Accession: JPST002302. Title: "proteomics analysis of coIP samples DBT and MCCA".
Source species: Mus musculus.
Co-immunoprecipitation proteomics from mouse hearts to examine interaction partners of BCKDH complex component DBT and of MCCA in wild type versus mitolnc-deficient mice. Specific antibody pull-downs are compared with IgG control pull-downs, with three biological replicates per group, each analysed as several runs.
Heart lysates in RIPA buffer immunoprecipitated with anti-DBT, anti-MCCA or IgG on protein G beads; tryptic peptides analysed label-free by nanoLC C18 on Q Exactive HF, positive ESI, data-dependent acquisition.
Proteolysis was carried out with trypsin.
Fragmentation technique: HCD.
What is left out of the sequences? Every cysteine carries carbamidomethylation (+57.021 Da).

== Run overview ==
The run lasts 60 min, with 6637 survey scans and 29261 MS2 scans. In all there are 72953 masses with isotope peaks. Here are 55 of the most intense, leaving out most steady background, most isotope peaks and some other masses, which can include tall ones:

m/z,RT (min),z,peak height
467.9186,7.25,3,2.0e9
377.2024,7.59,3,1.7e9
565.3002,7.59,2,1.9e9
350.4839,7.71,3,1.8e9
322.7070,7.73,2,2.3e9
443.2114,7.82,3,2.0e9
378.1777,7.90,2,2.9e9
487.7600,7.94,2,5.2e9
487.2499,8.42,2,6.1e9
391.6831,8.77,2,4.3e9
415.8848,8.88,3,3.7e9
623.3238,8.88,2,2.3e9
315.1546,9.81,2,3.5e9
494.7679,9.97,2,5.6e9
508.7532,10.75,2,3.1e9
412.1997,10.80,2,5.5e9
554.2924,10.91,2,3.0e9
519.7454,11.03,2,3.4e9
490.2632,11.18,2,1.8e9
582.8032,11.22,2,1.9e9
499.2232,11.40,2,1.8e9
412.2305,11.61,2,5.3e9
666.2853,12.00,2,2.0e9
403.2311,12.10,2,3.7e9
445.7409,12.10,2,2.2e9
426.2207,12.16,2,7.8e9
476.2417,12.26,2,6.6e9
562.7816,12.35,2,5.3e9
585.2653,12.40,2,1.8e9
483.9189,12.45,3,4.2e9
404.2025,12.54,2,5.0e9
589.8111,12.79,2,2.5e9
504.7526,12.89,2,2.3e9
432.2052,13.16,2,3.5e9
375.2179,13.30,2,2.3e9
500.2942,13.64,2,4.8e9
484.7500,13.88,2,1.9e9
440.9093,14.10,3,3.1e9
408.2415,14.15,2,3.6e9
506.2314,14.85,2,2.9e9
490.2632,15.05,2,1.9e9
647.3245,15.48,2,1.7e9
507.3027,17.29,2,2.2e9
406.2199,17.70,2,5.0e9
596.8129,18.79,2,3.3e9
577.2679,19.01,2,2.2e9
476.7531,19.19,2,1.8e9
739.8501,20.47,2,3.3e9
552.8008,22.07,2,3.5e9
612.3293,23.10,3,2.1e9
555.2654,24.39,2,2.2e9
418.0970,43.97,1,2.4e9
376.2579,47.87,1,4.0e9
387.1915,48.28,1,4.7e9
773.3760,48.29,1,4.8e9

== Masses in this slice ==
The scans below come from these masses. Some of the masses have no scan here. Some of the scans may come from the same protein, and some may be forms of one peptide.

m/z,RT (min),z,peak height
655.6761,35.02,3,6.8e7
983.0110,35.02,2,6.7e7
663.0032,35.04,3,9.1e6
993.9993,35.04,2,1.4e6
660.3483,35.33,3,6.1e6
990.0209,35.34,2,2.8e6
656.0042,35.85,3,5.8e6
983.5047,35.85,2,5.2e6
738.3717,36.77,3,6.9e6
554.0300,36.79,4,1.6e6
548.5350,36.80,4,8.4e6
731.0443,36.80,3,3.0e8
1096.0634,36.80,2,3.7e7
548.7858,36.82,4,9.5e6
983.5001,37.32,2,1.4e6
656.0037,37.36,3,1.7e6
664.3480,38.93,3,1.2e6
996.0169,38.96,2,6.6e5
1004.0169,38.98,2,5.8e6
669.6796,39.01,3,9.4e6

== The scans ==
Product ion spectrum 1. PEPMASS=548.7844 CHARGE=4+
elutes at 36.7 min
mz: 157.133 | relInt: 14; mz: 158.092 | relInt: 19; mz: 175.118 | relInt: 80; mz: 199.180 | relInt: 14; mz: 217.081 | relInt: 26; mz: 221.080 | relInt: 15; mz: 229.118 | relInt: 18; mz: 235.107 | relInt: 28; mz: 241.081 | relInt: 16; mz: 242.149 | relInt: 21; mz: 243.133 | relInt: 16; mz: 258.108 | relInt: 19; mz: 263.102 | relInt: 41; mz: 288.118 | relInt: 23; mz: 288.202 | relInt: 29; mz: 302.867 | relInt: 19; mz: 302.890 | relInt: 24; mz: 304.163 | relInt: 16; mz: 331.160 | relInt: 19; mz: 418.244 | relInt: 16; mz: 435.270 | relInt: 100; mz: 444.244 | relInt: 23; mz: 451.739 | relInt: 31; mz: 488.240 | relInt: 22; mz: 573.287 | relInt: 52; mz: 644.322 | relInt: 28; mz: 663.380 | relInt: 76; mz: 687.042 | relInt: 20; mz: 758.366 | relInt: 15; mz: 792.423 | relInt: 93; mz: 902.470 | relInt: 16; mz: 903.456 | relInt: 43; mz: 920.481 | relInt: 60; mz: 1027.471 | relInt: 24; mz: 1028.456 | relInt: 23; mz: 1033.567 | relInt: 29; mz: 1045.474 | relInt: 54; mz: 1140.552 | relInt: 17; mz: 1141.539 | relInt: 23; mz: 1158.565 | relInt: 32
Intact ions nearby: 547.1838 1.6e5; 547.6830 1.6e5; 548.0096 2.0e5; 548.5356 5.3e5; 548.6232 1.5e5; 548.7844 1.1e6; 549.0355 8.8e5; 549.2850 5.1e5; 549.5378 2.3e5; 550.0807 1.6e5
ID: KSDLEANSEALIQEIDFLR with an M+1 precursor (near certain)
Peak annotations:
mz: 157.133 | relInt: 14 | annotation: ?; mz: 158.092 | relInt: 19 | annotation: y1-NH3; mz: 175.118 | relInt: 80 | annotation: y1; mz: 199.180 | relInt: 14 | annotation: ?; mz: 217.081 | relInt: 26 | annotation: internal-SE; mz: 221.080 | relInt: 15 | annotation: ?; mz: 229.118 | relInt: 18 | annotation: internal-DL; mz: 235.107 | relInt: 28 | annotation: internal-DF-CO; mz: 241.081 | relInt: 16 | annotation: ?; mz: 242.149 | relInt: 21 | annotation: internal-IQ; mz: 243.133 | relInt: 16 | annotation: internal-LE; mz: 258.108 | relInt: 19 | annotation: internal-QE; mz: 263.102 | relInt: 41 | annotation: internal-DF; mz: 288.118 | relInt: 23 | annotation: internal-SEA; mz: 288.202 | relInt: 29 | annotation: y2; mz: 302.867 | relInt: 19 | annotation: ?; mz: 302.890 | relInt: 24 | annotation: ?; mz: 304.163 | relInt: 16 | annotation: ?; mz: 331.160 | relInt: 19 | annotation: b3; mz: 418.244 | relInt: 16 | annotation: y3-NH3; mz: 435.270 | relInt: 100 | annotation: y3; mz: 444.244 | relInt: 23 | annotation: b4; mz: 451.739 | relInt: 31 | annotation: y7-H2O++; mz: 488.240 | relInt: 22 | annotation: ?; mz: 573.287 | relInt: 52 | annotation: b5; mz: 644.322 | relInt: 28 | annotation: b6; mz: 663.380 | relInt: 76 | annotation: y5; mz: 687.042 | relInt: 20 | annotation: ?; mz: 758.366 | relInt: 15 | annotation: b7; mz: 792.423 | relInt: 93 | annotation: y6; mz: 902.470 | relInt: 16 | annotation: y7-H2O; mz: 903.456 | relInt: 43 | annotation: y7-NH3; mz: 920.481 | relInt: 60 | annotation: y7; mz: 1027.471 | relInt: 24 | annotation: b10-H2O; mz: 1028.456 | relInt: 23 | annotation: b10-NH3; mz: 1033.567 | relInt: 29 | annotation: y8; mz: 1045.474 | relInt: 54 | annotation: b10; mz: 1140.552 | relInt: 17 | annotation: b11-H2O; mz: 1141.539 | relInt: 23 | annotation: b11-NH3; mz: 1158.565 | relInt: 32 | annotation: b11

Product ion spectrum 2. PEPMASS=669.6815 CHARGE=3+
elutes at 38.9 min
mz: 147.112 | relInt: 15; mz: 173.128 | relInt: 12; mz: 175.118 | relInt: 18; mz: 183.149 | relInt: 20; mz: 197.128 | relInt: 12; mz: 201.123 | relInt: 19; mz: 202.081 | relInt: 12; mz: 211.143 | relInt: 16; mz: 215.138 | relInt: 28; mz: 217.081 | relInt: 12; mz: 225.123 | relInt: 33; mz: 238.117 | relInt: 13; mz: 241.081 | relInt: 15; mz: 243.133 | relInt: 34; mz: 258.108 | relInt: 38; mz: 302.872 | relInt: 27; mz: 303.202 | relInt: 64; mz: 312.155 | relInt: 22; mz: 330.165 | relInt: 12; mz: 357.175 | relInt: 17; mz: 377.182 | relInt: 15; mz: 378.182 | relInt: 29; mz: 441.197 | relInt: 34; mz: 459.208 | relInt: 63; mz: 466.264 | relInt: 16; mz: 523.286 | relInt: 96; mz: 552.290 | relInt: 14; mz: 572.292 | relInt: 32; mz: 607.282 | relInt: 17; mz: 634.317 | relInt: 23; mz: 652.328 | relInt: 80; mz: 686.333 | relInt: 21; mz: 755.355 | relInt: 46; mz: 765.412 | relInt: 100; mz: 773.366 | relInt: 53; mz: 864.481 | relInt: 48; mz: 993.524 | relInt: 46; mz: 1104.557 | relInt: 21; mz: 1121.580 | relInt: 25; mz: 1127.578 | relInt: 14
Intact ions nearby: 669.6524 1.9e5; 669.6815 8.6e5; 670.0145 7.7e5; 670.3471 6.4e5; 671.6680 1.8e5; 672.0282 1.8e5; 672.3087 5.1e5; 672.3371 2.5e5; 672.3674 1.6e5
ID: (+42.01)-LSSELNSLQEVLEGYKR (very likely)
Peak annotations:
mz: 147.112 | relInt: 15 | annotation: ?; mz: 173.128 | relInt: 12 | annotation: internal-SL-CO; mz: 175.118 | relInt: 18 | annotation: y1; mz: 183.149 | relInt: 20 | annotation: ?; mz: 197.128 | relInt: 12 | annotation: ?; mz: 201.123 | relInt: 19 | annotation: internal-SL; mz: 202.081 | relInt: 12 | annotation: internal-NS; mz: 211.143 | relInt: 16 | annotation: ?; mz: 215.138 | relInt: 28 | annotation: a2; mz: 217.081 | relInt: 12 | annotation: internal-SE; mz: 225.123 | relInt: 33 | annotation: b2-H2O; mz: 238.117 | relInt: 13 | annotation: ?; mz: 241.081 | relInt: 15 | annotation: ?; mz: 243.133 | relInt: 34 | annotation: b2; mz: 258.108 | relInt: 38 | annotation: internal-QE; mz: 302.872 | relInt: 27 | annotation: ?; mz: 303.202 | relInt: 64 | annotation: ?; mz: 312.155 | relInt: 22 | annotation: b3-H2O; mz: 330.165 | relInt: 12 | annotation: b3; mz: 357.175 | relInt: 17 | annotation: internal-ELN; mz: 377.182 | relInt: 15 | annotation: ?; mz: 378.182 | relInt: 29 | annotation: ?; mz: 441.197 | relInt: 34 | annotation: b4-H2O; mz: 459.208 | relInt: 63 | annotation: b4; mz: 466.264 | relInt: 16 | annotation: ?; mz: 523.286 | relInt: 96 | annotation: ?; mz: 552.290 | relInt: 14 | annotation: y9-H2O++; mz: 572.292 | relInt: 32 | annotation: b5; mz: 607.282 | relInt: 17 | annotation: ?; mz: 634.317 | relInt: 23 | annotation: ?; mz: 652.328 | relInt: 80 | annotation: ?; mz: 686.333 | relInt: 21 | annotation: b6; mz: 755.355 | relInt: 46 | annotation: b7-H2O; mz: 765.412 | relInt: 100 | annotation: ?; mz: 773.366 | relInt: 53 | annotation: b7; mz: 864.481 | relInt: 48 | annotation: ?; mz: 993.524 | relInt: 46 | annotation: y8; mz: 1104.557 | relInt: 21 | annotation: y9-NH3; mz: 1121.580 | relInt: 25 | annotation: y9; mz: 1127.578 | relInt: 14 | annotation: ?

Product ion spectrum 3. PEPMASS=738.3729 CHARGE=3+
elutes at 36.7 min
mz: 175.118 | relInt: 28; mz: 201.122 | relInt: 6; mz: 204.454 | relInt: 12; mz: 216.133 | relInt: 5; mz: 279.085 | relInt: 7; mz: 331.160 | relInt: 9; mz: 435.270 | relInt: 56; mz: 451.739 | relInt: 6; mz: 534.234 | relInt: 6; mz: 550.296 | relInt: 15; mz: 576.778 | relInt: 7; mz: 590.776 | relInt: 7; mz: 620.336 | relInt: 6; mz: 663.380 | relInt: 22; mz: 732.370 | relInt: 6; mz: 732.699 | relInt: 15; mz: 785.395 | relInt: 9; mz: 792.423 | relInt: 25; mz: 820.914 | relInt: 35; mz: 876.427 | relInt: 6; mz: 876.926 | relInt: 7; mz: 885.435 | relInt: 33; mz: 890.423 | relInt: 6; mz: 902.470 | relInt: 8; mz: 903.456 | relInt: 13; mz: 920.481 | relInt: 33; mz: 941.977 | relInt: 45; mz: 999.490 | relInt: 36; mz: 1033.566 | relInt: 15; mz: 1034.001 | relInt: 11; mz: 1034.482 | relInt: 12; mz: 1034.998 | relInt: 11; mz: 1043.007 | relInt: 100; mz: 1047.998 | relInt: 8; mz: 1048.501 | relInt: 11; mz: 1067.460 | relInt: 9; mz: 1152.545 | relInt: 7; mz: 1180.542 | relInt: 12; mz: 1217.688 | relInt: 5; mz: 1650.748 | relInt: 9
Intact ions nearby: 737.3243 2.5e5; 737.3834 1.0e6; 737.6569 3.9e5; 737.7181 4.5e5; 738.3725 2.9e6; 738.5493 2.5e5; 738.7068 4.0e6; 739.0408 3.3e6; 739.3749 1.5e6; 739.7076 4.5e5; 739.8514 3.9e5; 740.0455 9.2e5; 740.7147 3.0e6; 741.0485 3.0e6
ID: KSDLEANSEALIQEIDFLR + a sodium ion in place of a proton (+21.982 Da) (site open) (very likely)
Peak annotations:
mz: 175.118 | relInt: 28 | annotation: y1; mz: 201.122 | relInt: 6 | annotation: ?; mz: 204.454 | relInt: 12 | annotation: ?; mz: 216.133 | relInt: 5 | annotation: b2; mz: 279.085 | relInt: 7 | annotation: ?; mz: 331.160 | relInt: 9 | annotation: b3; mz: 435.270 | relInt: 56 | annotation: y3; mz: 451.739 | relInt: 6 | annotation: y7-H2O++; mz: 534.234 | relInt: 6 | annotation: b10++; mz: 550.296 | relInt: 15 | annotation: y4; mz: 576.778 | relInt: 7 | annotation: ?; mz: 590.776 | relInt: 7 | annotation: b11++; mz: 620.336 | relInt: 6 | annotation: ?; mz: 663.380 | relInt: 22 | annotation: y5; mz: 732.370 | relInt: 6 | annotation: p-H2O+++; mz: 732.699 | relInt: 15 | annotation: p-NH3+++; mz: 785.395 | relInt: 9 | annotation: y13++; mz: 792.423 | relInt: 25 | annotation: y6; mz: 820.914 | relInt: 35 | annotation: y14++; mz: 876.427 | relInt: 6 | annotation: y15-H2O++; mz: 876.926 | relInt: 7 | annotation: y15-NH3++; mz: 885.435 | relInt: 33 | annotation: y15++; mz: 890.423 | relInt: 6 | annotation: ?; mz: 902.470 | relInt: 8 | annotation: y7-H2O; mz: 903.456 | relInt: 13 | annotation: y7-NH3; mz: 920.481 | relInt: 33 | annotation: y7; mz: 941.977 | relInt: 45 | annotation: y16++; mz: 999.490 | relInt: 36 | annotation: y17++; mz: 1033.566 | relInt: 15 | annotation: y8; mz: 1034.001 | relInt: 11 | annotation: y18-H2O++; mz: 1034.482 | relInt: 12 | annotation: ?; mz: 1034.998 | relInt: 11 | annotation: ?; mz: 1043.007 | relInt: 100 | annotation: y18++; mz: 1047.998 | relInt: 8 | annotation: ?; mz: 1048.501 | relInt: 11 | annotation: ?; mz: 1067.460 | relInt: 9 | annotation: b10; mz: 1152.545 | relInt: 7 | annotation: a11; mz: 1180.542 | relInt: 12 | annotation: b11; mz: 1217.688 | relInt: 5 | annotation: y10; mz: 1650.748 | relInt: 9 | annotation: ?

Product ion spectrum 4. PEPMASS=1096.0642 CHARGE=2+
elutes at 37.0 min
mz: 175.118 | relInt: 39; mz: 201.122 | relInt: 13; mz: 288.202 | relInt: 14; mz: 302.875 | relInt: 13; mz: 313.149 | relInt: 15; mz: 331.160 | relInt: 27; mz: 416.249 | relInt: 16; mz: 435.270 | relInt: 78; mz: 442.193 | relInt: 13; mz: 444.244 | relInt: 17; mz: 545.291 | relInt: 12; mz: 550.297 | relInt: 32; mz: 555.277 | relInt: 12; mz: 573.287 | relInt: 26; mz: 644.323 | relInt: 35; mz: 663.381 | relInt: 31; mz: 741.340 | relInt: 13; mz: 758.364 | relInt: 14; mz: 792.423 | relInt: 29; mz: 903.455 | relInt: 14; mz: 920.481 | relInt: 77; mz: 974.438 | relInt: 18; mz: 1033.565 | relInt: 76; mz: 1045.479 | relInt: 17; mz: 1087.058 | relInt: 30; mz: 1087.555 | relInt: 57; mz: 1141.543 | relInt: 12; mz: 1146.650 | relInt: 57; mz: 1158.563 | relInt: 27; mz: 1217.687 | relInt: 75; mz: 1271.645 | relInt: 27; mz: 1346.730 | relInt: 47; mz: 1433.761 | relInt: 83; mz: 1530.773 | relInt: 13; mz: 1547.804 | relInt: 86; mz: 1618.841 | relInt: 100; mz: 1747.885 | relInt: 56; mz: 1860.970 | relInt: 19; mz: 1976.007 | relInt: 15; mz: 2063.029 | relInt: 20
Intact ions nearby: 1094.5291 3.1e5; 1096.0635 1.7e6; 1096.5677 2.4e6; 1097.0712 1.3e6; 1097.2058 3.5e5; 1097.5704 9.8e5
Compared with scan 3, the neutral mass is about 21.98 Da lighter. Recurring here: scan 3's y1, y3, y4, y5, y6, y7, y8 and y10. Shifted by that mass: scan 3's b10 to 1045.479, b11 to 1158.563.
ID: KSDLEANSEALIQEIDFLR (near certain)
Peak annotations:
mz: 175.118 | relInt: 39 | annotation: y1; mz: 201.122 | relInt: 13 | annotation: ?; mz: 288.202 | relInt: 14 | annotation: y2; mz: 302.875 | relInt: 13 | annotation: ?; mz: 313.149 | relInt: 15 | annotation: b3-H2O; mz: 331.160 | relInt: 27 | annotation: b3; mz: 416.249 | relInt: 16 | annotation: a4; mz: 435.270 | relInt: 78 | annotation: y3; mz: 442.193 | relInt: 13 | annotation: ?; mz: 444.244 | relInt: 17 | annotation: b4; mz: 545.291 | relInt: 12 | annotation: a5; mz: 550.297 | relInt: 32 | annotation: y4; mz: 555.277 | relInt: 12 | annotation: b5-H2O; mz: 573.287 | relInt: 26 | annotation: b5; mz: 644.323 | relInt: 35 | annotation: b6; mz: 663.381 | relInt: 31 | annotation: y5; mz: 741.340 | relInt: 13 | annotation: b7-NH3; mz: 758.364 | relInt: 14 | annotation: b7; mz: 792.423 | relInt: 29 | annotation: y6; mz: 903.455 | relInt: 14 | annotation: y7-NH3; mz: 920.481 | relInt: 77 | annotation: y7; mz: 974.438 | relInt: 18 | annotation: b9; mz: 1033.565 | relInt: 76 | annotation: y8; mz: 1045.479 | relInt: 17 | annotation: b10; mz: 1087.058 | relInt: 30 | annotation: p-H2O++; mz: 1087.555 | relInt: 57 | annotation: p-NH3++; mz: 1141.543 | relInt: 12 | annotation: b11-NH3; mz: 1146.650 | relInt: 57 | annotation: y9; mz: 1158.563 | relInt: 27 | annotation: b11; mz: 1217.687 | relInt: 75 | annotation: y10; mz: 1271.645 | relInt: 27 | annotation: b12; mz: 1346.730 | relInt: 47 | annotation: y11; mz: 1433.761 | relInt: 83 | annotation: y12; mz: 1530.773 | relInt: 13 | annotation: y13-NH3; mz: 1547.804 | relInt: 86 | annotation: y13; mz: 1618.841 | relInt: 100 | annotation: y14; mz: 1747.885 | relInt: 56 | annotation: y15; mz: 1860.970 | relInt: 19 | annotation: y16; mz: 1976.007 | relInt: 15 | annotation: y17; mz: 2063.029 | relInt: 20 | annotation: y18

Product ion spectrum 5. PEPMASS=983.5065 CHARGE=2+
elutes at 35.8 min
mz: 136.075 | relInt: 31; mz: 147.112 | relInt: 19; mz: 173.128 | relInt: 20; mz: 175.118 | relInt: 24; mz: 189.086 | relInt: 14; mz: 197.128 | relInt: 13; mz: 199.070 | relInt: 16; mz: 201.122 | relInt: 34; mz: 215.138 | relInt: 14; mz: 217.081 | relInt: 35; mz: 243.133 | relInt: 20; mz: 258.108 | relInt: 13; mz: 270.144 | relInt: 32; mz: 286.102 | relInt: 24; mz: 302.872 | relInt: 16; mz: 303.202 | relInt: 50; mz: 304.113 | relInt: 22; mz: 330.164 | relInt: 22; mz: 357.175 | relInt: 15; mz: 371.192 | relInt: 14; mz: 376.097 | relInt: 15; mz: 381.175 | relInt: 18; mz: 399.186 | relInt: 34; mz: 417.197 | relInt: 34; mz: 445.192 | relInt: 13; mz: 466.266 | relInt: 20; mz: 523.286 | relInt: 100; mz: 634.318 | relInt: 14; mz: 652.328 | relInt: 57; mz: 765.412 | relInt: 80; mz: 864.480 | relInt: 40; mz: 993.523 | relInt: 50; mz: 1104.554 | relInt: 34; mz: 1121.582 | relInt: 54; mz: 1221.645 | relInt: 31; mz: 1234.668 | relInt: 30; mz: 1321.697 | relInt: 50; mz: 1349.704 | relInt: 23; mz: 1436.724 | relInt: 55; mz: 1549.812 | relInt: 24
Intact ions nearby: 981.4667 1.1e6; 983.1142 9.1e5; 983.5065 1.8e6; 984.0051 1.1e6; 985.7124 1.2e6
Against scan 2, this peptide measures about 41.02 Da lighter. The peaks in common include that scan's y1, y8 and y9.
ID: LSSELN(+0.98)SLQEVLEGYKR (near certain)
Peak annotations:
mz: 136.075 | relInt: 31 | annotation: Imm-Y; mz: 147.112 | relInt: 19 | annotation: ?; mz: 173.128 | relInt: 20 | annotation: a2; mz: 175.118 | relInt: 24 | annotation: y1; mz: 189.086 | relInt: 14 | annotation: internal-SE-CO; mz: 197.128 | relInt: 13 | annotation: ?; mz: 199.070 | relInt: 16 | annotation: internal-SE-H2O; mz: 201.122 | relInt: 34 | annotation: b2; mz: 215.138 | relInt: 14 | annotation: internal-EL-CO; mz: 217.081 | relInt: 35 | annotation: internal-SE; mz: 243.133 | relInt: 20 | annotation: internal-EL; mz: 258.108 | relInt: 13 | annotation: internal-QE; mz: 270.144 | relInt: 32 | annotation: b3-H2O; mz: 286.102 | relInt: 24 | annotation: internal-SSE-H2O; mz: 302.872 | relInt: 16 | annotation: ?; mz: 303.202 | relInt: 50 | annotation: ?; mz: 304.113 | relInt: 22 | annotation: internal-SSE; mz: 330.164 | relInt: 22 | annotation: internal-SEL; mz: 357.175 | relInt: 15 | annotation: internal-QEV; mz: 371.192 | relInt: 14 | annotation: internal-LQE; mz: 376.097 | relInt: 15 | annotation: ?; mz: 381.175 | relInt: 18 | annotation: ?; mz: 399.186 | relInt: 34 | annotation: b4-H2O; mz: 417.197 | relInt: 34 | annotation: b4; mz: 445.192 | relInt: 13 | annotation: ?; mz: 466.266 | relInt: 20 | annotation: y3; mz: 523.286 | relInt: 100 | annotation: y4; mz: 634.318 | relInt: 14 | annotation: y5-H2O; mz: 652.328 | relInt: 57 | annotation: y5; mz: 765.412 | relInt: 80 | annotation: y6; mz: 864.480 | relInt: 40 | annotation: y7; mz: 993.523 | relInt: 50 | annotation: y8; mz: 1104.554 | relInt: 34 | annotation: y9-NH3; mz: 1121.582 | relInt: 54 | annotation: y9; mz: 1221.645 | relInt: 31 | annotation: ?; mz: 1234.668 | relInt: 30 | annotation: y10; mz: 1321.697 | relInt: 50 | annotation: y11; mz: 1349.704 | relInt: 23 | annotation: ?; mz: 1436.724 | relInt: 55 | annotation: y12; mz: 1549.812 | relInt: 24 | annotation: y13

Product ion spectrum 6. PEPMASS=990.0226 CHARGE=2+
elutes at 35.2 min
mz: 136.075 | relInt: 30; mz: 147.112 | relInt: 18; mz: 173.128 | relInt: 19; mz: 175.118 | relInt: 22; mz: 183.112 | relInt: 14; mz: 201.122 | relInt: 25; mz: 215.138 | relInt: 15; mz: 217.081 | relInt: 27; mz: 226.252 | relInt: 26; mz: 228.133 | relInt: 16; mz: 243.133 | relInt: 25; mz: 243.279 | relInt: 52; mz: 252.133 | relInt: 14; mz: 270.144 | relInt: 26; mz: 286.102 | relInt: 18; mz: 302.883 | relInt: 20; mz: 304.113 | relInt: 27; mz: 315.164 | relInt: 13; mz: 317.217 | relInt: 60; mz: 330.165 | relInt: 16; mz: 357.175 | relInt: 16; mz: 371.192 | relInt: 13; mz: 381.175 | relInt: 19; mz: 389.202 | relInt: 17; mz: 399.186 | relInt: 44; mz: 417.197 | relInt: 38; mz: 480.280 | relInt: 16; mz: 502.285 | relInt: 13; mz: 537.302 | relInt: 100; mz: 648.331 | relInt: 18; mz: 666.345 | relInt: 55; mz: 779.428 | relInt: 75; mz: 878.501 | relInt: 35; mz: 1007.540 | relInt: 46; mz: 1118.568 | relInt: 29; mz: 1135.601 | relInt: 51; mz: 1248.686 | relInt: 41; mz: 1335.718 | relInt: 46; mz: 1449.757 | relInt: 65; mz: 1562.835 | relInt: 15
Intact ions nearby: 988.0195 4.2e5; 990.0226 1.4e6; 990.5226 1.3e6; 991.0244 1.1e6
Relative to scan 5, the neutral mass is about 13.03 Da heavier. Shared peaks include scan 5's b2, b4 and y1. Moved by the same mass: scan 5's y12 to 1449.757, y13 to 1562.835.
ID: LSSELNSLQEVLEGYK(+14.02)R (very likely)
Peak annotations:
mz: 136.075 | relInt: 30 | annotation: Imm-Y; mz: 147.112 | relInt: 18 | annotation: ?; mz: 173.128 | relInt: 19 | annotation: a2; mz: 175.118 | relInt: 22 | annotation: y1; mz: 183.112 | relInt: 14 | annotation: b2-H2O; mz: 201.122 | relInt: 25 | annotation: b2; mz: 215.138 | relInt: 15 | annotation: internal-EL-CO; mz: 217.081 | relInt: 27 | annotation: internal-SE; mz: 226.252 | relInt: 26 | annotation: ?; mz: 228.133 | relInt: 16 | annotation: internal-LN; mz: 243.133 | relInt: 25 | annotation: internal-EL; mz: 243.279 | relInt: 52 | annotation: ?; mz: 252.133 | relInt: 14 | annotation: ?; mz: 270.144 | relInt: 26 | annotation: b3-H2O; mz: 286.102 | relInt: 18 | annotation: internal-SSE-H2O; mz: 302.883 | relInt: 20 | annotation: ?; mz: 304.113 | relInt: 27 | annotation: internal-SSE; mz: 315.164 | relInt: 13 | annotation: internal-LNS; mz: 317.217 | relInt: 60 | annotation: ?; mz: 330.165 | relInt: 16 | annotation: internal-SEL; mz: 357.175 | relInt: 16 | annotation: internal-ELN; mz: 371.192 | relInt: 13 | annotation: internal-LQE; mz: 381.175 | relInt: 19 | annotation: ?; mz: 389.202 | relInt: 17 | annotation: a4; mz: 399.186 | relInt: 44 | annotation: b4-H2O; mz: 417.197 | relInt: 38 | annotation: b4; mz: 480.280 | relInt: 16 | annotation: y3; mz: 502.285 | relInt: 13 | annotation: ?; mz: 537.302 | relInt: 100 | annotation: y4; mz: 648.331 | relInt: 18 | annotation: y5-H2O; mz: 666.345 | relInt: 55 | annotation: y5; mz: 779.428 | relInt: 75 | annotation: y6; mz: 878.501 | relInt: 35 | annotation: y7; mz: 1007.540 | relInt: 46 | annotation: y8; mz: 1118.568 | relInt: 29 | annotation: y9-NH3; mz: 1135.601 | relInt: 51 | annotation: y9; mz: 1248.686 | relInt: 41 | annotation: y10; mz: 1335.718 | relInt: 46 | annotation: y11; mz: 1449.757 | relInt: 65 | annotation: y12; mz: 1562.835 | relInt: 15 | annotation: y13

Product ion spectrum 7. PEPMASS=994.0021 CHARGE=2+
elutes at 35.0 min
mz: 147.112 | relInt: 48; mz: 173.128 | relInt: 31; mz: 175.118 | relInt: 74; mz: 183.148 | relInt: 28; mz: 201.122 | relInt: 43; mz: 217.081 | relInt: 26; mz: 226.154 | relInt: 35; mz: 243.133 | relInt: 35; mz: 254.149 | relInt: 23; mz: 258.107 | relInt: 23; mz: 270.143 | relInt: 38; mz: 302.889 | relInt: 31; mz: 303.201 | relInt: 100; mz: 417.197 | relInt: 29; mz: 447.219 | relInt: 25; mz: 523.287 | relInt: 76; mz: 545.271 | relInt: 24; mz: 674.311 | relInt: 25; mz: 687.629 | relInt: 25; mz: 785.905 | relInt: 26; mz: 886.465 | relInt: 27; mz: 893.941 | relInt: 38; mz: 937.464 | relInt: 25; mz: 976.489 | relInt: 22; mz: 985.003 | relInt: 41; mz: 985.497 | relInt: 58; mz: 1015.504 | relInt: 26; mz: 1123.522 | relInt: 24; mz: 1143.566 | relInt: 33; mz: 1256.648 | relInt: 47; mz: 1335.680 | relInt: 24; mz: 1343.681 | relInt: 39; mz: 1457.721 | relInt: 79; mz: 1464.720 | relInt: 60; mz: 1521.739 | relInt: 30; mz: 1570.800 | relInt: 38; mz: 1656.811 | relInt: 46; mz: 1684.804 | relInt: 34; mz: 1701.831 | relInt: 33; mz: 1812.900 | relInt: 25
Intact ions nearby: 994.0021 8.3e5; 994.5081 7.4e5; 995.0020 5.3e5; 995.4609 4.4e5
Compared with scan 6, the neutral mass is about 7.96 Da heavier. Shared peaks include scan 6's b2, b4 and y1. Moved by the same mass: scan 6's y8 to 1015.504, y9 to 1143.566, y10 to 1256.648, y11 to 1343.681, y12 to 1457.721.
ID: LSSELNSLQEVLEGYKR plus a sodium ion in place of a proton (+21.982 Da), site not determined (very likely)
Peak annotations:
mz: 147.112 | relInt: 48 | annotation: ?; mz: 173.128 | relInt: 31 | annotation: a2; mz: 175.118 | relInt: 74 | annotation: y1; mz: 183.148 | relInt: 28 | annotation: ?; mz: 201.122 | relInt: 43 | annotation: b2; mz: 217.081 | relInt: 26 | annotation: internal-SE; mz: 226.154 | relInt: 35 | annotation: ?; mz: 243.133 | relInt: 35 | annotation: internal-EL; mz: 254.149 | relInt: 23 | annotation: ?; mz: 258.107 | relInt: 23 | annotation: ?; mz: 270.143 | relInt: 38 | annotation: b3-H2O; mz: 302.889 | relInt: 31 | annotation: ?; mz: 303.201 | relInt: 100 | annotation: ?; mz: 417.197 | relInt: 29 | annotation: b4; mz: 447.219 | relInt: 25 | annotation: ?; mz: 523.287 | relInt: 76 | annotation: ?; mz: 545.271 | relInt: 24 | annotation: ?; mz: 674.311 | relInt: 25 | annotation: ?; mz: 687.629 | relInt: 25 | annotation: ?; mz: 785.905 | relInt: 26 | annotation: y13++; mz: 886.465 | relInt: 27 | annotation: ?; mz: 893.941 | relInt: 38 | annotation: y15++; mz: 937.464 | relInt: 25 | annotation: y16++; mz: 976.489 | relInt: 22 | annotation: ?; mz: 985.003 | relInt: 41 | annotation: p-H2O++; mz: 985.497 | relInt: 58 | annotation: p-NH3++; mz: 1015.504 | relInt: 26 | annotation: y8; mz: 1123.522 | relInt: 24 | annotation: b10; mz: 1143.566 | relInt: 33 | annotation: y9; mz: 1256.648 | relInt: 47 | annotation: y10; mz: 1335.680 | relInt: 24 | annotation: b12; mz: 1343.681 | relInt: 39 | annotation: y11; mz: 1457.721 | relInt: 79 | annotation: y12; mz: 1464.720 | relInt: 60 | annotation: b13; mz: 1521.739 | relInt: 30 | annotation: b14; mz: 1570.800 | relInt: 38 | annotation: y13; mz: 1656.811 | relInt: 46 | annotation: a15; mz: 1684.804 | relInt: 34 | annotation: b15; mz: 1701.831 | relInt: 33 | annotation: ?; mz: 1812.900 | relInt: 25 | annotation: b16

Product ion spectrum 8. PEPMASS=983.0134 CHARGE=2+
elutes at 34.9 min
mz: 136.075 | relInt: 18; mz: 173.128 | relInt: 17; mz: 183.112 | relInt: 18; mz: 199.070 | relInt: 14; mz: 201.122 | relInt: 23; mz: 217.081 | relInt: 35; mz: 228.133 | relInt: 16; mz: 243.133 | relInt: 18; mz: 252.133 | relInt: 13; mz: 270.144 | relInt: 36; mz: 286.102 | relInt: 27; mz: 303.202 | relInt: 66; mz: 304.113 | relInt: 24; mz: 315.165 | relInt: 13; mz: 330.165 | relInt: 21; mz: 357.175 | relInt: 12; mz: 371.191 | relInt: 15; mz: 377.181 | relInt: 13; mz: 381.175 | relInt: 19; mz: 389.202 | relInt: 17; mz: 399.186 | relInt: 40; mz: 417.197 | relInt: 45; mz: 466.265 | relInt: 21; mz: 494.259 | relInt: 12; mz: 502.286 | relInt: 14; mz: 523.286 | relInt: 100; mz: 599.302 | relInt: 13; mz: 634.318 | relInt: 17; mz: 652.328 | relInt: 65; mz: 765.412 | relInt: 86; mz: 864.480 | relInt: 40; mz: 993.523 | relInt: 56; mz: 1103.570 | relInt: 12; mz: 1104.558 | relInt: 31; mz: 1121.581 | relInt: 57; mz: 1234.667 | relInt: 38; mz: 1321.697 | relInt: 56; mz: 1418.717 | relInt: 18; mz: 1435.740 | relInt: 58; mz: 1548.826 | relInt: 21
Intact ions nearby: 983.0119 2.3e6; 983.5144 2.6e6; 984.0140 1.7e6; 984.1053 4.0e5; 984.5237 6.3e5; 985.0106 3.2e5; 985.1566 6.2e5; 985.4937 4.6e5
Relative to scan 5, the neutral mass is about 0.99 Da lighter. Recurring here: scan 5's y4, y5, y6, y7, y8, y9, y10 and y11. Moved by the same mass: that scan's y12 to 1435.740, y13 to 1548.826.
ID: LSSELNSLQEVLEGYKR (near certain)
Peak annotations:
mz: 136.075 | relInt: 18 | annotation: Imm-Y; mz: 173.128 | relInt: 17 | annotation: a2; mz: 183.112 | relInt: 18 | annotation: b2-H2O; mz: 199.070 | relInt: 14 | annotation: internal-SE-H2O; mz: 201.122 | relInt: 23 | annotation: b2; mz: 217.081 | relInt: 35 | annotation: internal-SE; mz: 228.133 | relInt: 16 | annotation: internal-LN; mz: 243.133 | relInt: 18 | annotation: internal-EL; mz: 252.133 | relInt: 13 | annotation: ?; mz: 270.144 | relInt: 36 | annotation: b3-H2O; mz: 286.102 | relInt: 27 | annotation: internal-SSE-H2O; mz: 303.202 | relInt: 66 | annotation: ?; mz: 304.113 | relInt: 24 | annotation: internal-SSE; mz: 315.165 | relInt: 13 | annotation: internal-LNS; mz: 330.165 | relInt: 21 | annotation: internal-SEL; mz: 357.175 | relInt: 12 | annotation: internal-ELN; mz: 371.191 | relInt: 15 | annotation: internal-LQE; mz: 377.181 | relInt: 13 | annotation: ?; mz: 381.175 | relInt: 19 | annotation: ?; mz: 389.202 | relInt: 17 | annotation: a4; mz: 399.186 | relInt: 40 | annotation: b4-H2O; mz: 417.197 | relInt: 45 | annotation: b4; mz: 466.265 | relInt: 21 | annotation: y3; mz: 494.259 | relInt: 12 | annotation: ?; mz: 502.286 | relInt: 14 | annotation: ?; mz: 523.286 | relInt: 100 | annotation: y4; mz: 599.302 | relInt: 13 | annotation: ?; mz: 634.318 | relInt: 17 | annotation: y5-H2O; mz: 652.328 | relInt: 65 | annotation: y5; mz: 765.412 | relInt: 86 | annotation: y6; mz: 864.480 | relInt: 40 | annotation: y7; mz: 993.523 | relInt: 56 | annotation: y8; mz: 1103.570 | relInt: 12 | annotation: y9-H2O; mz: 1104.558 | relInt: 31 | annotation: y9-NH3; mz: 1121.581 | relInt: 57 | annotation: y9; mz: 1234.667 | relInt: 38 | annotation: y10; mz: 1321.697 | relInt: 56 | annotation: y11; mz: 1418.717 | relInt: 18 | annotation: y12-NH3; mz: 1435.740 | relInt: 58 | annotation: y12; mz: 1548.826 | relInt: 21 | annotation: y13

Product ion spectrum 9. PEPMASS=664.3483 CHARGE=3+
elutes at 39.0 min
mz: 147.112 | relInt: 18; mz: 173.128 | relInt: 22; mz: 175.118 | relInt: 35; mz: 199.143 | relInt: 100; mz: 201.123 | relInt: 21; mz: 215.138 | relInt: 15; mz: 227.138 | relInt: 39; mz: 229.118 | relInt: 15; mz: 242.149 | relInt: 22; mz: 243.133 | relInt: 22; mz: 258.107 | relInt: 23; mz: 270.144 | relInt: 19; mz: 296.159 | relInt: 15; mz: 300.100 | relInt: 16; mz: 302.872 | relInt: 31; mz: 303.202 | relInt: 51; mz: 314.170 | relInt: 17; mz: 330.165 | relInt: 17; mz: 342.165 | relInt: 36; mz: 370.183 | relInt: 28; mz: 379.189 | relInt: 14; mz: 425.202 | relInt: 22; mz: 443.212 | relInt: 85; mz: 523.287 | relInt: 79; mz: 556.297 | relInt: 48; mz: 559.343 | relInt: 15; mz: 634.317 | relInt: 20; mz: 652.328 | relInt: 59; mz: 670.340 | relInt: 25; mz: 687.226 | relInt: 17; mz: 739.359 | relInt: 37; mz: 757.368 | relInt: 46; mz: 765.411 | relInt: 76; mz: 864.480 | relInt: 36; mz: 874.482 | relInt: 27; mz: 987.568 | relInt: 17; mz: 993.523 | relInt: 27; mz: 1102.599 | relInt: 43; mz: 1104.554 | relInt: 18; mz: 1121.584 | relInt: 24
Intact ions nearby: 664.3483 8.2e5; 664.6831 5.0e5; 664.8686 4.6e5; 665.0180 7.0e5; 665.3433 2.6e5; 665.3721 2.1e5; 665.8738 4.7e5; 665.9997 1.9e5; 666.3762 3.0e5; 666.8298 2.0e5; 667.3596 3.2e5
Against scan 8, the neutral mass is about 26.01 Da heavier. Recurring here: scan 8's y6, y7, y8 and y9. Moved by the same mass: that scan's b2 to 227.138, b4 to 443.212.
ID: (+26.02)-LSSELNSLQEVLEGYKR (very likely)
Peak annotations:
mz: 147.112 | relInt: 18 | annotation: ?; mz: 173.128 | relInt: 22 | annotation: internal-SL-CO; mz: 175.118 | relInt: 35 | annotation: y1; mz: 199.143 | relInt: 100 | annotation: a2; mz: 201.123 | relInt: 21 | annotation: internal-SL; mz: 215.138 | relInt: 15 | annotation: internal-EL-CO; mz: 227.138 | relInt: 39 | annotation: b2; mz: 229.118 | relInt: 15 | annotation: internal-EV; mz: 242.149 | relInt: 22 | annotation: internal-LQ; mz: 243.133 | relInt: 22 | annotation: internal-EL; mz: 258.107 | relInt: 23 | annotation: internal-QE; mz: 270.144 | relInt: 19 | annotation: ?; mz: 296.159 | relInt: 15 | annotation: b3-H2O; mz: 300.100 | relInt: 16 | annotation: ?; mz: 302.872 | relInt: 31 | annotation: ?; mz: 303.202 | relInt: 51 | annotation: ?; mz: 314.170 | relInt: 17 | annotation: b3; mz: 330.165 | relInt: 17 | annotation: internal-SEL; mz: 342.165 | relInt: 36 | annotation: ?; mz: 370.183 | relInt: 28 | annotation: ?; mz: 379.189 | relInt: 14 | annotation: ?; mz: 425.202 | relInt: 22 | annotation: b4-H2O; mz: 443.212 | relInt: 85 | annotation: b4; mz: 523.287 | relInt: 79 | annotation: ?; mz: 556.297 | relInt: 48 | annotation: b5; mz: 559.343 | relInt: 15 | annotation: ?; mz: 634.317 | relInt: 20 | annotation: ?; mz: 652.328 | relInt: 59 | annotation: b6-H2O; mz: 670.340 | relInt: 25 | annotation: b6; mz: 687.226 | relInt: 17 | annotation: ?; mz: 739.359 | relInt: 37 | annotation: b7-H2O; mz: 757.368 | relInt: 46 | annotation: b7; mz: 765.411 | relInt: 76 | annotation: y6; mz: 864.480 | relInt: 36 | annotation: y7; mz: 874.482 | relInt: 27 | annotation: ?; mz: 987.568 | relInt: 17 | annotation: ?; mz: 993.523 | relInt: 27 | annotation: y8; mz: 1102.599 | relInt: 43 | annotation: ?; mz: 1104.554 | relInt: 18 | annotation: y9-NH3; mz: 1121.584 | relInt: 24 | annotation: y9

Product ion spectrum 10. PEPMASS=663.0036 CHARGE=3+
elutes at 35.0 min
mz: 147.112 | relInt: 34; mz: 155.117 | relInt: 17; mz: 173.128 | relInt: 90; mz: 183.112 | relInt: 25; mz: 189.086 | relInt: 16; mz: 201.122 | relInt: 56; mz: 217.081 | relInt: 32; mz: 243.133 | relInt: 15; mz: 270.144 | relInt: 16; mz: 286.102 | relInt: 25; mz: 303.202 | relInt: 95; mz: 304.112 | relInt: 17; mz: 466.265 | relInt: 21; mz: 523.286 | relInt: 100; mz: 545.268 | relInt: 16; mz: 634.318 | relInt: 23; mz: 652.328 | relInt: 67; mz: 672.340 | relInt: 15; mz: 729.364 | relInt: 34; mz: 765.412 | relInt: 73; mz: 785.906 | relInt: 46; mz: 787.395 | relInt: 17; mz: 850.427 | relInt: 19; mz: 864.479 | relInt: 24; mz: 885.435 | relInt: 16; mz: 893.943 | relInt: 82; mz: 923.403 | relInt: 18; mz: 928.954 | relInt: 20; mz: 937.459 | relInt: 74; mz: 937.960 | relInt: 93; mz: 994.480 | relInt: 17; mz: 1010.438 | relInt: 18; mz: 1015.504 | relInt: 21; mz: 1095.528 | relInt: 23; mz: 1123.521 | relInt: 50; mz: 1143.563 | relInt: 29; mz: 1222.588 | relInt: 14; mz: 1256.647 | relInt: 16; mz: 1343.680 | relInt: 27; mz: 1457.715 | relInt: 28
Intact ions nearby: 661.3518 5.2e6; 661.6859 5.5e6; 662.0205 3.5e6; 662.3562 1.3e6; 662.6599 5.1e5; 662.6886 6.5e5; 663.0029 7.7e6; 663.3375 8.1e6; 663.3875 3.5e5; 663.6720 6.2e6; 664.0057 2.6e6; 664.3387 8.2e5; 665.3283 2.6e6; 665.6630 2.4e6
The same neutral mass as scan 7, at another charge and at about the same time. The peaks in common include scan 7's y8, y9, y10, y11, y12, y13++, y15++ and y16++.
ID: LSSELNSLQEVLEGYKR, carrying a sodium ion in place of a proton (+21.982 Da) at an undetermined site (very likely)
Peak annotations:
mz: 147.112 | relInt: 34 | annotation: ?; mz: 155.117 | relInt: 17 | annotation: ?; mz: 173.128 | relInt: 90 | annotation: a2; mz: 183.112 | relInt: 25 | annotation: b2-H2O; mz: 189.086 | relInt: 16 | annotation: internal-SE-CO; mz: 201.122 | relInt: 56 | annotation: b2; mz: 217.081 | relInt: 32 | annotation: internal-SE; mz: 243.133 | relInt: 15 | annotation: internal-EL; mz: 270.144 | relInt: 16 | annotation: b3-H2O; mz: 286.102 | relInt: 25 | annotation: internal-SSE-H2O; mz: 303.202 | relInt: 95 | annotation: ?; mz: 304.112 | relInt: 17 | annotation: internal-SSE; mz: 466.265 | relInt: 21 | annotation: y3; mz: 523.286 | relInt: 100 | annotation: y4; mz: 545.268 | relInt: 16 | annotation: ?; mz: 634.318 | relInt: 23 | annotation: y5-H2O; mz: 652.328 | relInt: 67 | annotation: y5; mz: 672.340 | relInt: 15 | annotation: y11++; mz: 729.364 | relInt: 34 | annotation: y12++; mz: 765.412 | relInt: 73 | annotation: y6; mz: 785.906 | relInt: 46 | annotation: y13++; mz: 787.395 | relInt: 17 | annotation: ?; mz: 850.427 | relInt: 19 | annotation: y14++; mz: 864.479 | relInt: 24 | annotation: y7; mz: 885.435 | relInt: 16 | annotation: y15-NH3++; mz: 893.943 | relInt: 82 | annotation: y15++; mz: 923.403 | relInt: 18 | annotation: ?; mz: 928.954 | relInt: 20 | annotation: y16-NH3++; mz: 937.459 | relInt: 74 | annotation: y16++; mz: 937.960 | relInt: 93 | annotation: y16++ 13C; mz: 994.480 | relInt: 17 | annotation: ?; mz: 1010.438 | relInt: 18 | annotation: ?; mz: 1015.504 | relInt: 21 | annotation: y8; mz: 1095.528 | relInt: 23 | annotation: ?; mz: 1123.521 | relInt: 50 | annotation: b10; mz: 1143.563 | relInt: 29 | annotation: y9; mz: 1222.588 | relInt: 14 | annotation: b11; mz: 1256.647 | relInt: 16 | annotation: y10; mz: 1343.680 | relInt: 27 | annotation: y11; mz: 1457.715 | relInt: 28 | annotation: y12

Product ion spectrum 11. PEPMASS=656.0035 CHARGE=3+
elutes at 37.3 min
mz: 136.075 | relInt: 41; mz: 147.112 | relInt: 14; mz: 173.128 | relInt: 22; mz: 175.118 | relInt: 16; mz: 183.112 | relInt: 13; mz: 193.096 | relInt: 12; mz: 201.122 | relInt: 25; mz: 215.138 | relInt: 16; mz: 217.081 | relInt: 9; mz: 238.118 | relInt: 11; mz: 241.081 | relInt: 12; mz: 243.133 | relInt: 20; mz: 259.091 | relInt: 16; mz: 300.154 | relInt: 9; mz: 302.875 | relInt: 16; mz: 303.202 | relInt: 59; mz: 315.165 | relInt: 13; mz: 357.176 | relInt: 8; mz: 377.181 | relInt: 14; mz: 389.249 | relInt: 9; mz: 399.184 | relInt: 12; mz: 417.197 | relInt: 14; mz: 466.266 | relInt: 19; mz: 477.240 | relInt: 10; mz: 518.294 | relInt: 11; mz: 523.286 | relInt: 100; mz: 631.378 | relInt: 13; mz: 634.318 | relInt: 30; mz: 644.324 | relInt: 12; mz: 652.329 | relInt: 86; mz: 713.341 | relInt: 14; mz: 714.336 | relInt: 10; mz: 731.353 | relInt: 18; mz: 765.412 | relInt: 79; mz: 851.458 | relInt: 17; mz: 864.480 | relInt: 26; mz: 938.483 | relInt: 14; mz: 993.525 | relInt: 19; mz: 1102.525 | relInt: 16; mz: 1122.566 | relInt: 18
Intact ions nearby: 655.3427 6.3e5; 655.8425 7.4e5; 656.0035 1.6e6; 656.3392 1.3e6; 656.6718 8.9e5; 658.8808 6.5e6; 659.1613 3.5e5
Same neutral mass as scan 5, at another charge, but 2 min later. A modification may sit on another residue here, which would move the fragments between the two sites. Shared peaks include scan 5's b2, b4, y1, y5, y6, y7 and y8.
ID: LSSELNSLQ(+0.98)EVLEGYKR (very likely)
Peak annotations:
mz: 136.075 | relInt: 41 | annotation: Imm-Y; mz: 147.112 | relInt: 14 | annotation: ?; mz: 173.128 | relInt: 22 | annotation: a2; mz: 175.118 | relInt: 16 | annotation: y1; mz: 183.112 | relInt: 13 | annotation: b2-H2O; mz: 193.096 | relInt: 12 | annotation: ?; mz: 201.122 | relInt: 25 | annotation: b2; mz: 215.138 | relInt: 16 | annotation: internal-EL-CO; mz: 217.081 | relInt: 9 | annotation: internal-SE; mz: 238.118 | relInt: 11 | annotation: ?; mz: 241.081 | relInt: 12 | annotation: internal-Q(+0.98)E-H2O; mz: 243.133 | relInt: 20 | annotation: internal-EL; mz: 259.091 | relInt: 16 | annotation: internal-Q(+0.98)E; mz: 300.154 | relInt: 9 | annotation: internal-LEG; mz: 302.875 | relInt: 16 | annotation: ?; mz: 303.202 | relInt: 59 | annotation: ?; mz: 315.165 | relInt: 13 | annotation: internal-LNS; mz: 357.176 | relInt: 8 | annotation: internal-ELN; mz: 377.181 | relInt: 14 | annotation: ?; mz: 389.249 | relInt: 9 | annotation: ?; mz: 399.184 | relInt: 12 | annotation: b4-H2O; mz: 417.197 | relInt: 14 | annotation: b4; mz: 466.266 | relInt: 19 | annotation: ?; mz: 477.240 | relInt: 10 | annotation: ?; mz: 518.294 | relInt: 11 | annotation: ?; mz: 523.286 | relInt: 100 | annotation: ?; mz: 631.378 | relInt: 13 | annotation: ?; mz: 634.318 | relInt: 30 | annotation: ?; mz: 644.324 | relInt: 12 | annotation: b6; mz: 652.329 | relInt: 86 | annotation: y5; mz: 713.341 | relInt: 14 | annotation: b7-H2O; mz: 714.336 | relInt: 10 | annotation: b7-NH3; mz: 731.353 | relInt: 18 | annotation: b7; mz: 765.412 | relInt: 79 | annotation: y6; mz: 851.458 | relInt: 17 | annotation: ?; mz: 864.480 | relInt: 26 | annotation: y7; mz: 938.483 | relInt: 14 | annotation: ?; mz: 993.525 | relInt: 19 | annotation: y8; mz: 1102.525 | relInt: 16 | annotation: b10; mz: 1122.566 | relInt: 18 | annotation: y9

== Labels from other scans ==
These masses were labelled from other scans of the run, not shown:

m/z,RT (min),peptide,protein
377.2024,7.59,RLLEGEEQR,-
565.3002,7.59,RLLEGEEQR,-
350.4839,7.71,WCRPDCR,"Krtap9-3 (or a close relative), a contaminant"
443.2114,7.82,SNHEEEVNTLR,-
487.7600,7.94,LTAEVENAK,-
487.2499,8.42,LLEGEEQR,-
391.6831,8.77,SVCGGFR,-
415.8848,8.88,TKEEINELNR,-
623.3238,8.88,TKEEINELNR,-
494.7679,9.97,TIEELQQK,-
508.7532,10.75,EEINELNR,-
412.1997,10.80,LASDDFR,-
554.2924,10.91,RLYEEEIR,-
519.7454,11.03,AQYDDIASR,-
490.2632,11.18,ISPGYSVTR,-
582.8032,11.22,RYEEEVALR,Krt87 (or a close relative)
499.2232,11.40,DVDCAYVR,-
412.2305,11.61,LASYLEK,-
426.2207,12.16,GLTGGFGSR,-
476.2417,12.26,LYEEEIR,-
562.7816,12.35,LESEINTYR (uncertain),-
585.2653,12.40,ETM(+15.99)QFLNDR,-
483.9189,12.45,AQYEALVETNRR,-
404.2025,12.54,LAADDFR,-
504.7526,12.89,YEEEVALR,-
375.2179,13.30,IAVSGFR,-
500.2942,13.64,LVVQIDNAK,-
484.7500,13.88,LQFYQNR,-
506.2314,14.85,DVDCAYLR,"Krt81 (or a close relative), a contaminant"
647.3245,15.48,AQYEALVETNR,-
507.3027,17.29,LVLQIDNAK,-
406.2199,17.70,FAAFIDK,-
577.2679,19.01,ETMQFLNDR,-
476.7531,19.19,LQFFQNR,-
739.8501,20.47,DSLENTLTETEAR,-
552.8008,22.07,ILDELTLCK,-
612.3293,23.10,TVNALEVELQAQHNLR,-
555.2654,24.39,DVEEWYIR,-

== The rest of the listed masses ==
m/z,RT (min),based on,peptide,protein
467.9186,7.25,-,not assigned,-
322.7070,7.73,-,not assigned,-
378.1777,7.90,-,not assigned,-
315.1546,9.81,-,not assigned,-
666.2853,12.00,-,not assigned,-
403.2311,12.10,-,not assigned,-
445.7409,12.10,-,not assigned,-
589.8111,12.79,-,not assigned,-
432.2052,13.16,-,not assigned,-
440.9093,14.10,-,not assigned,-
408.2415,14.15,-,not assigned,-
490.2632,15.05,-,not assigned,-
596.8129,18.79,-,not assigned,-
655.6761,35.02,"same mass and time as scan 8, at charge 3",LSSELNSLQEVLEGYKR,-
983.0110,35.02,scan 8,LSSELNSLQEVLEGYKR,-
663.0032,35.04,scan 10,"LSSELNSLQEVLEGYKR plus a sodium ion in place of a proton (+21.982 Da), site not determined",-
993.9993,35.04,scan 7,LSSELNSLQEVLEGYKR with a sodium ion in place of a proton (+21.982 Da); the site is not settled,-
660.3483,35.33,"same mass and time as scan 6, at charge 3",LSSELNSLQEVLEGYK(+14.02)R,-
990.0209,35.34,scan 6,LSSELNSLQEVLEGYK(+14.02)R,-
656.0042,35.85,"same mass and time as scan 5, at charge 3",LSSELN(+0.98)SLQEVLEGYKR,-
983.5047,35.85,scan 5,LSSELN(+0.98)SLQEVLEGYKR,-
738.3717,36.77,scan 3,"KSDLEANSEALIQEIDFLR plus a sodium ion in place of a proton (+21.982 Da), site not determined",-
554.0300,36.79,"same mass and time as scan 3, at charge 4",KSDLEANSEALIQEIDFLR + a sodium ion in place of a proton (+21.982 Da) (site open),-
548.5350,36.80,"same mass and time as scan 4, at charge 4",KSDLEANSEALIQEIDFLR,-
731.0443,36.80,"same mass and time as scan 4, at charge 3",KSDLEANSEALIQEIDFLR,-
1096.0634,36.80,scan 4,KSDLEANSEALIQEIDFLR,-
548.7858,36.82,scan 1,KSDLEANSEALIQEIDFLR with an M+1 precursor,-
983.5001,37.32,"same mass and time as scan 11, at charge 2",LSSELNSLQ(+0.98)EVLEGYKR,-
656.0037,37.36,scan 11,LSSELNSLQ(+0.98)EVLEGYKR,-
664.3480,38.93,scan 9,(+26.02)-LSSELNSLQEVLEGYKR,-
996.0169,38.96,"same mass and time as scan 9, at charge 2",(+26.02)-LSSELNSLQEVLEGYKR,-
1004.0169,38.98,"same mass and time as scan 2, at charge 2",(+42.01)-LSSELNSLQEVLEGYKR,-
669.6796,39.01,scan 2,(+42.01)-LSSELNSLQEVLEGYKR,-
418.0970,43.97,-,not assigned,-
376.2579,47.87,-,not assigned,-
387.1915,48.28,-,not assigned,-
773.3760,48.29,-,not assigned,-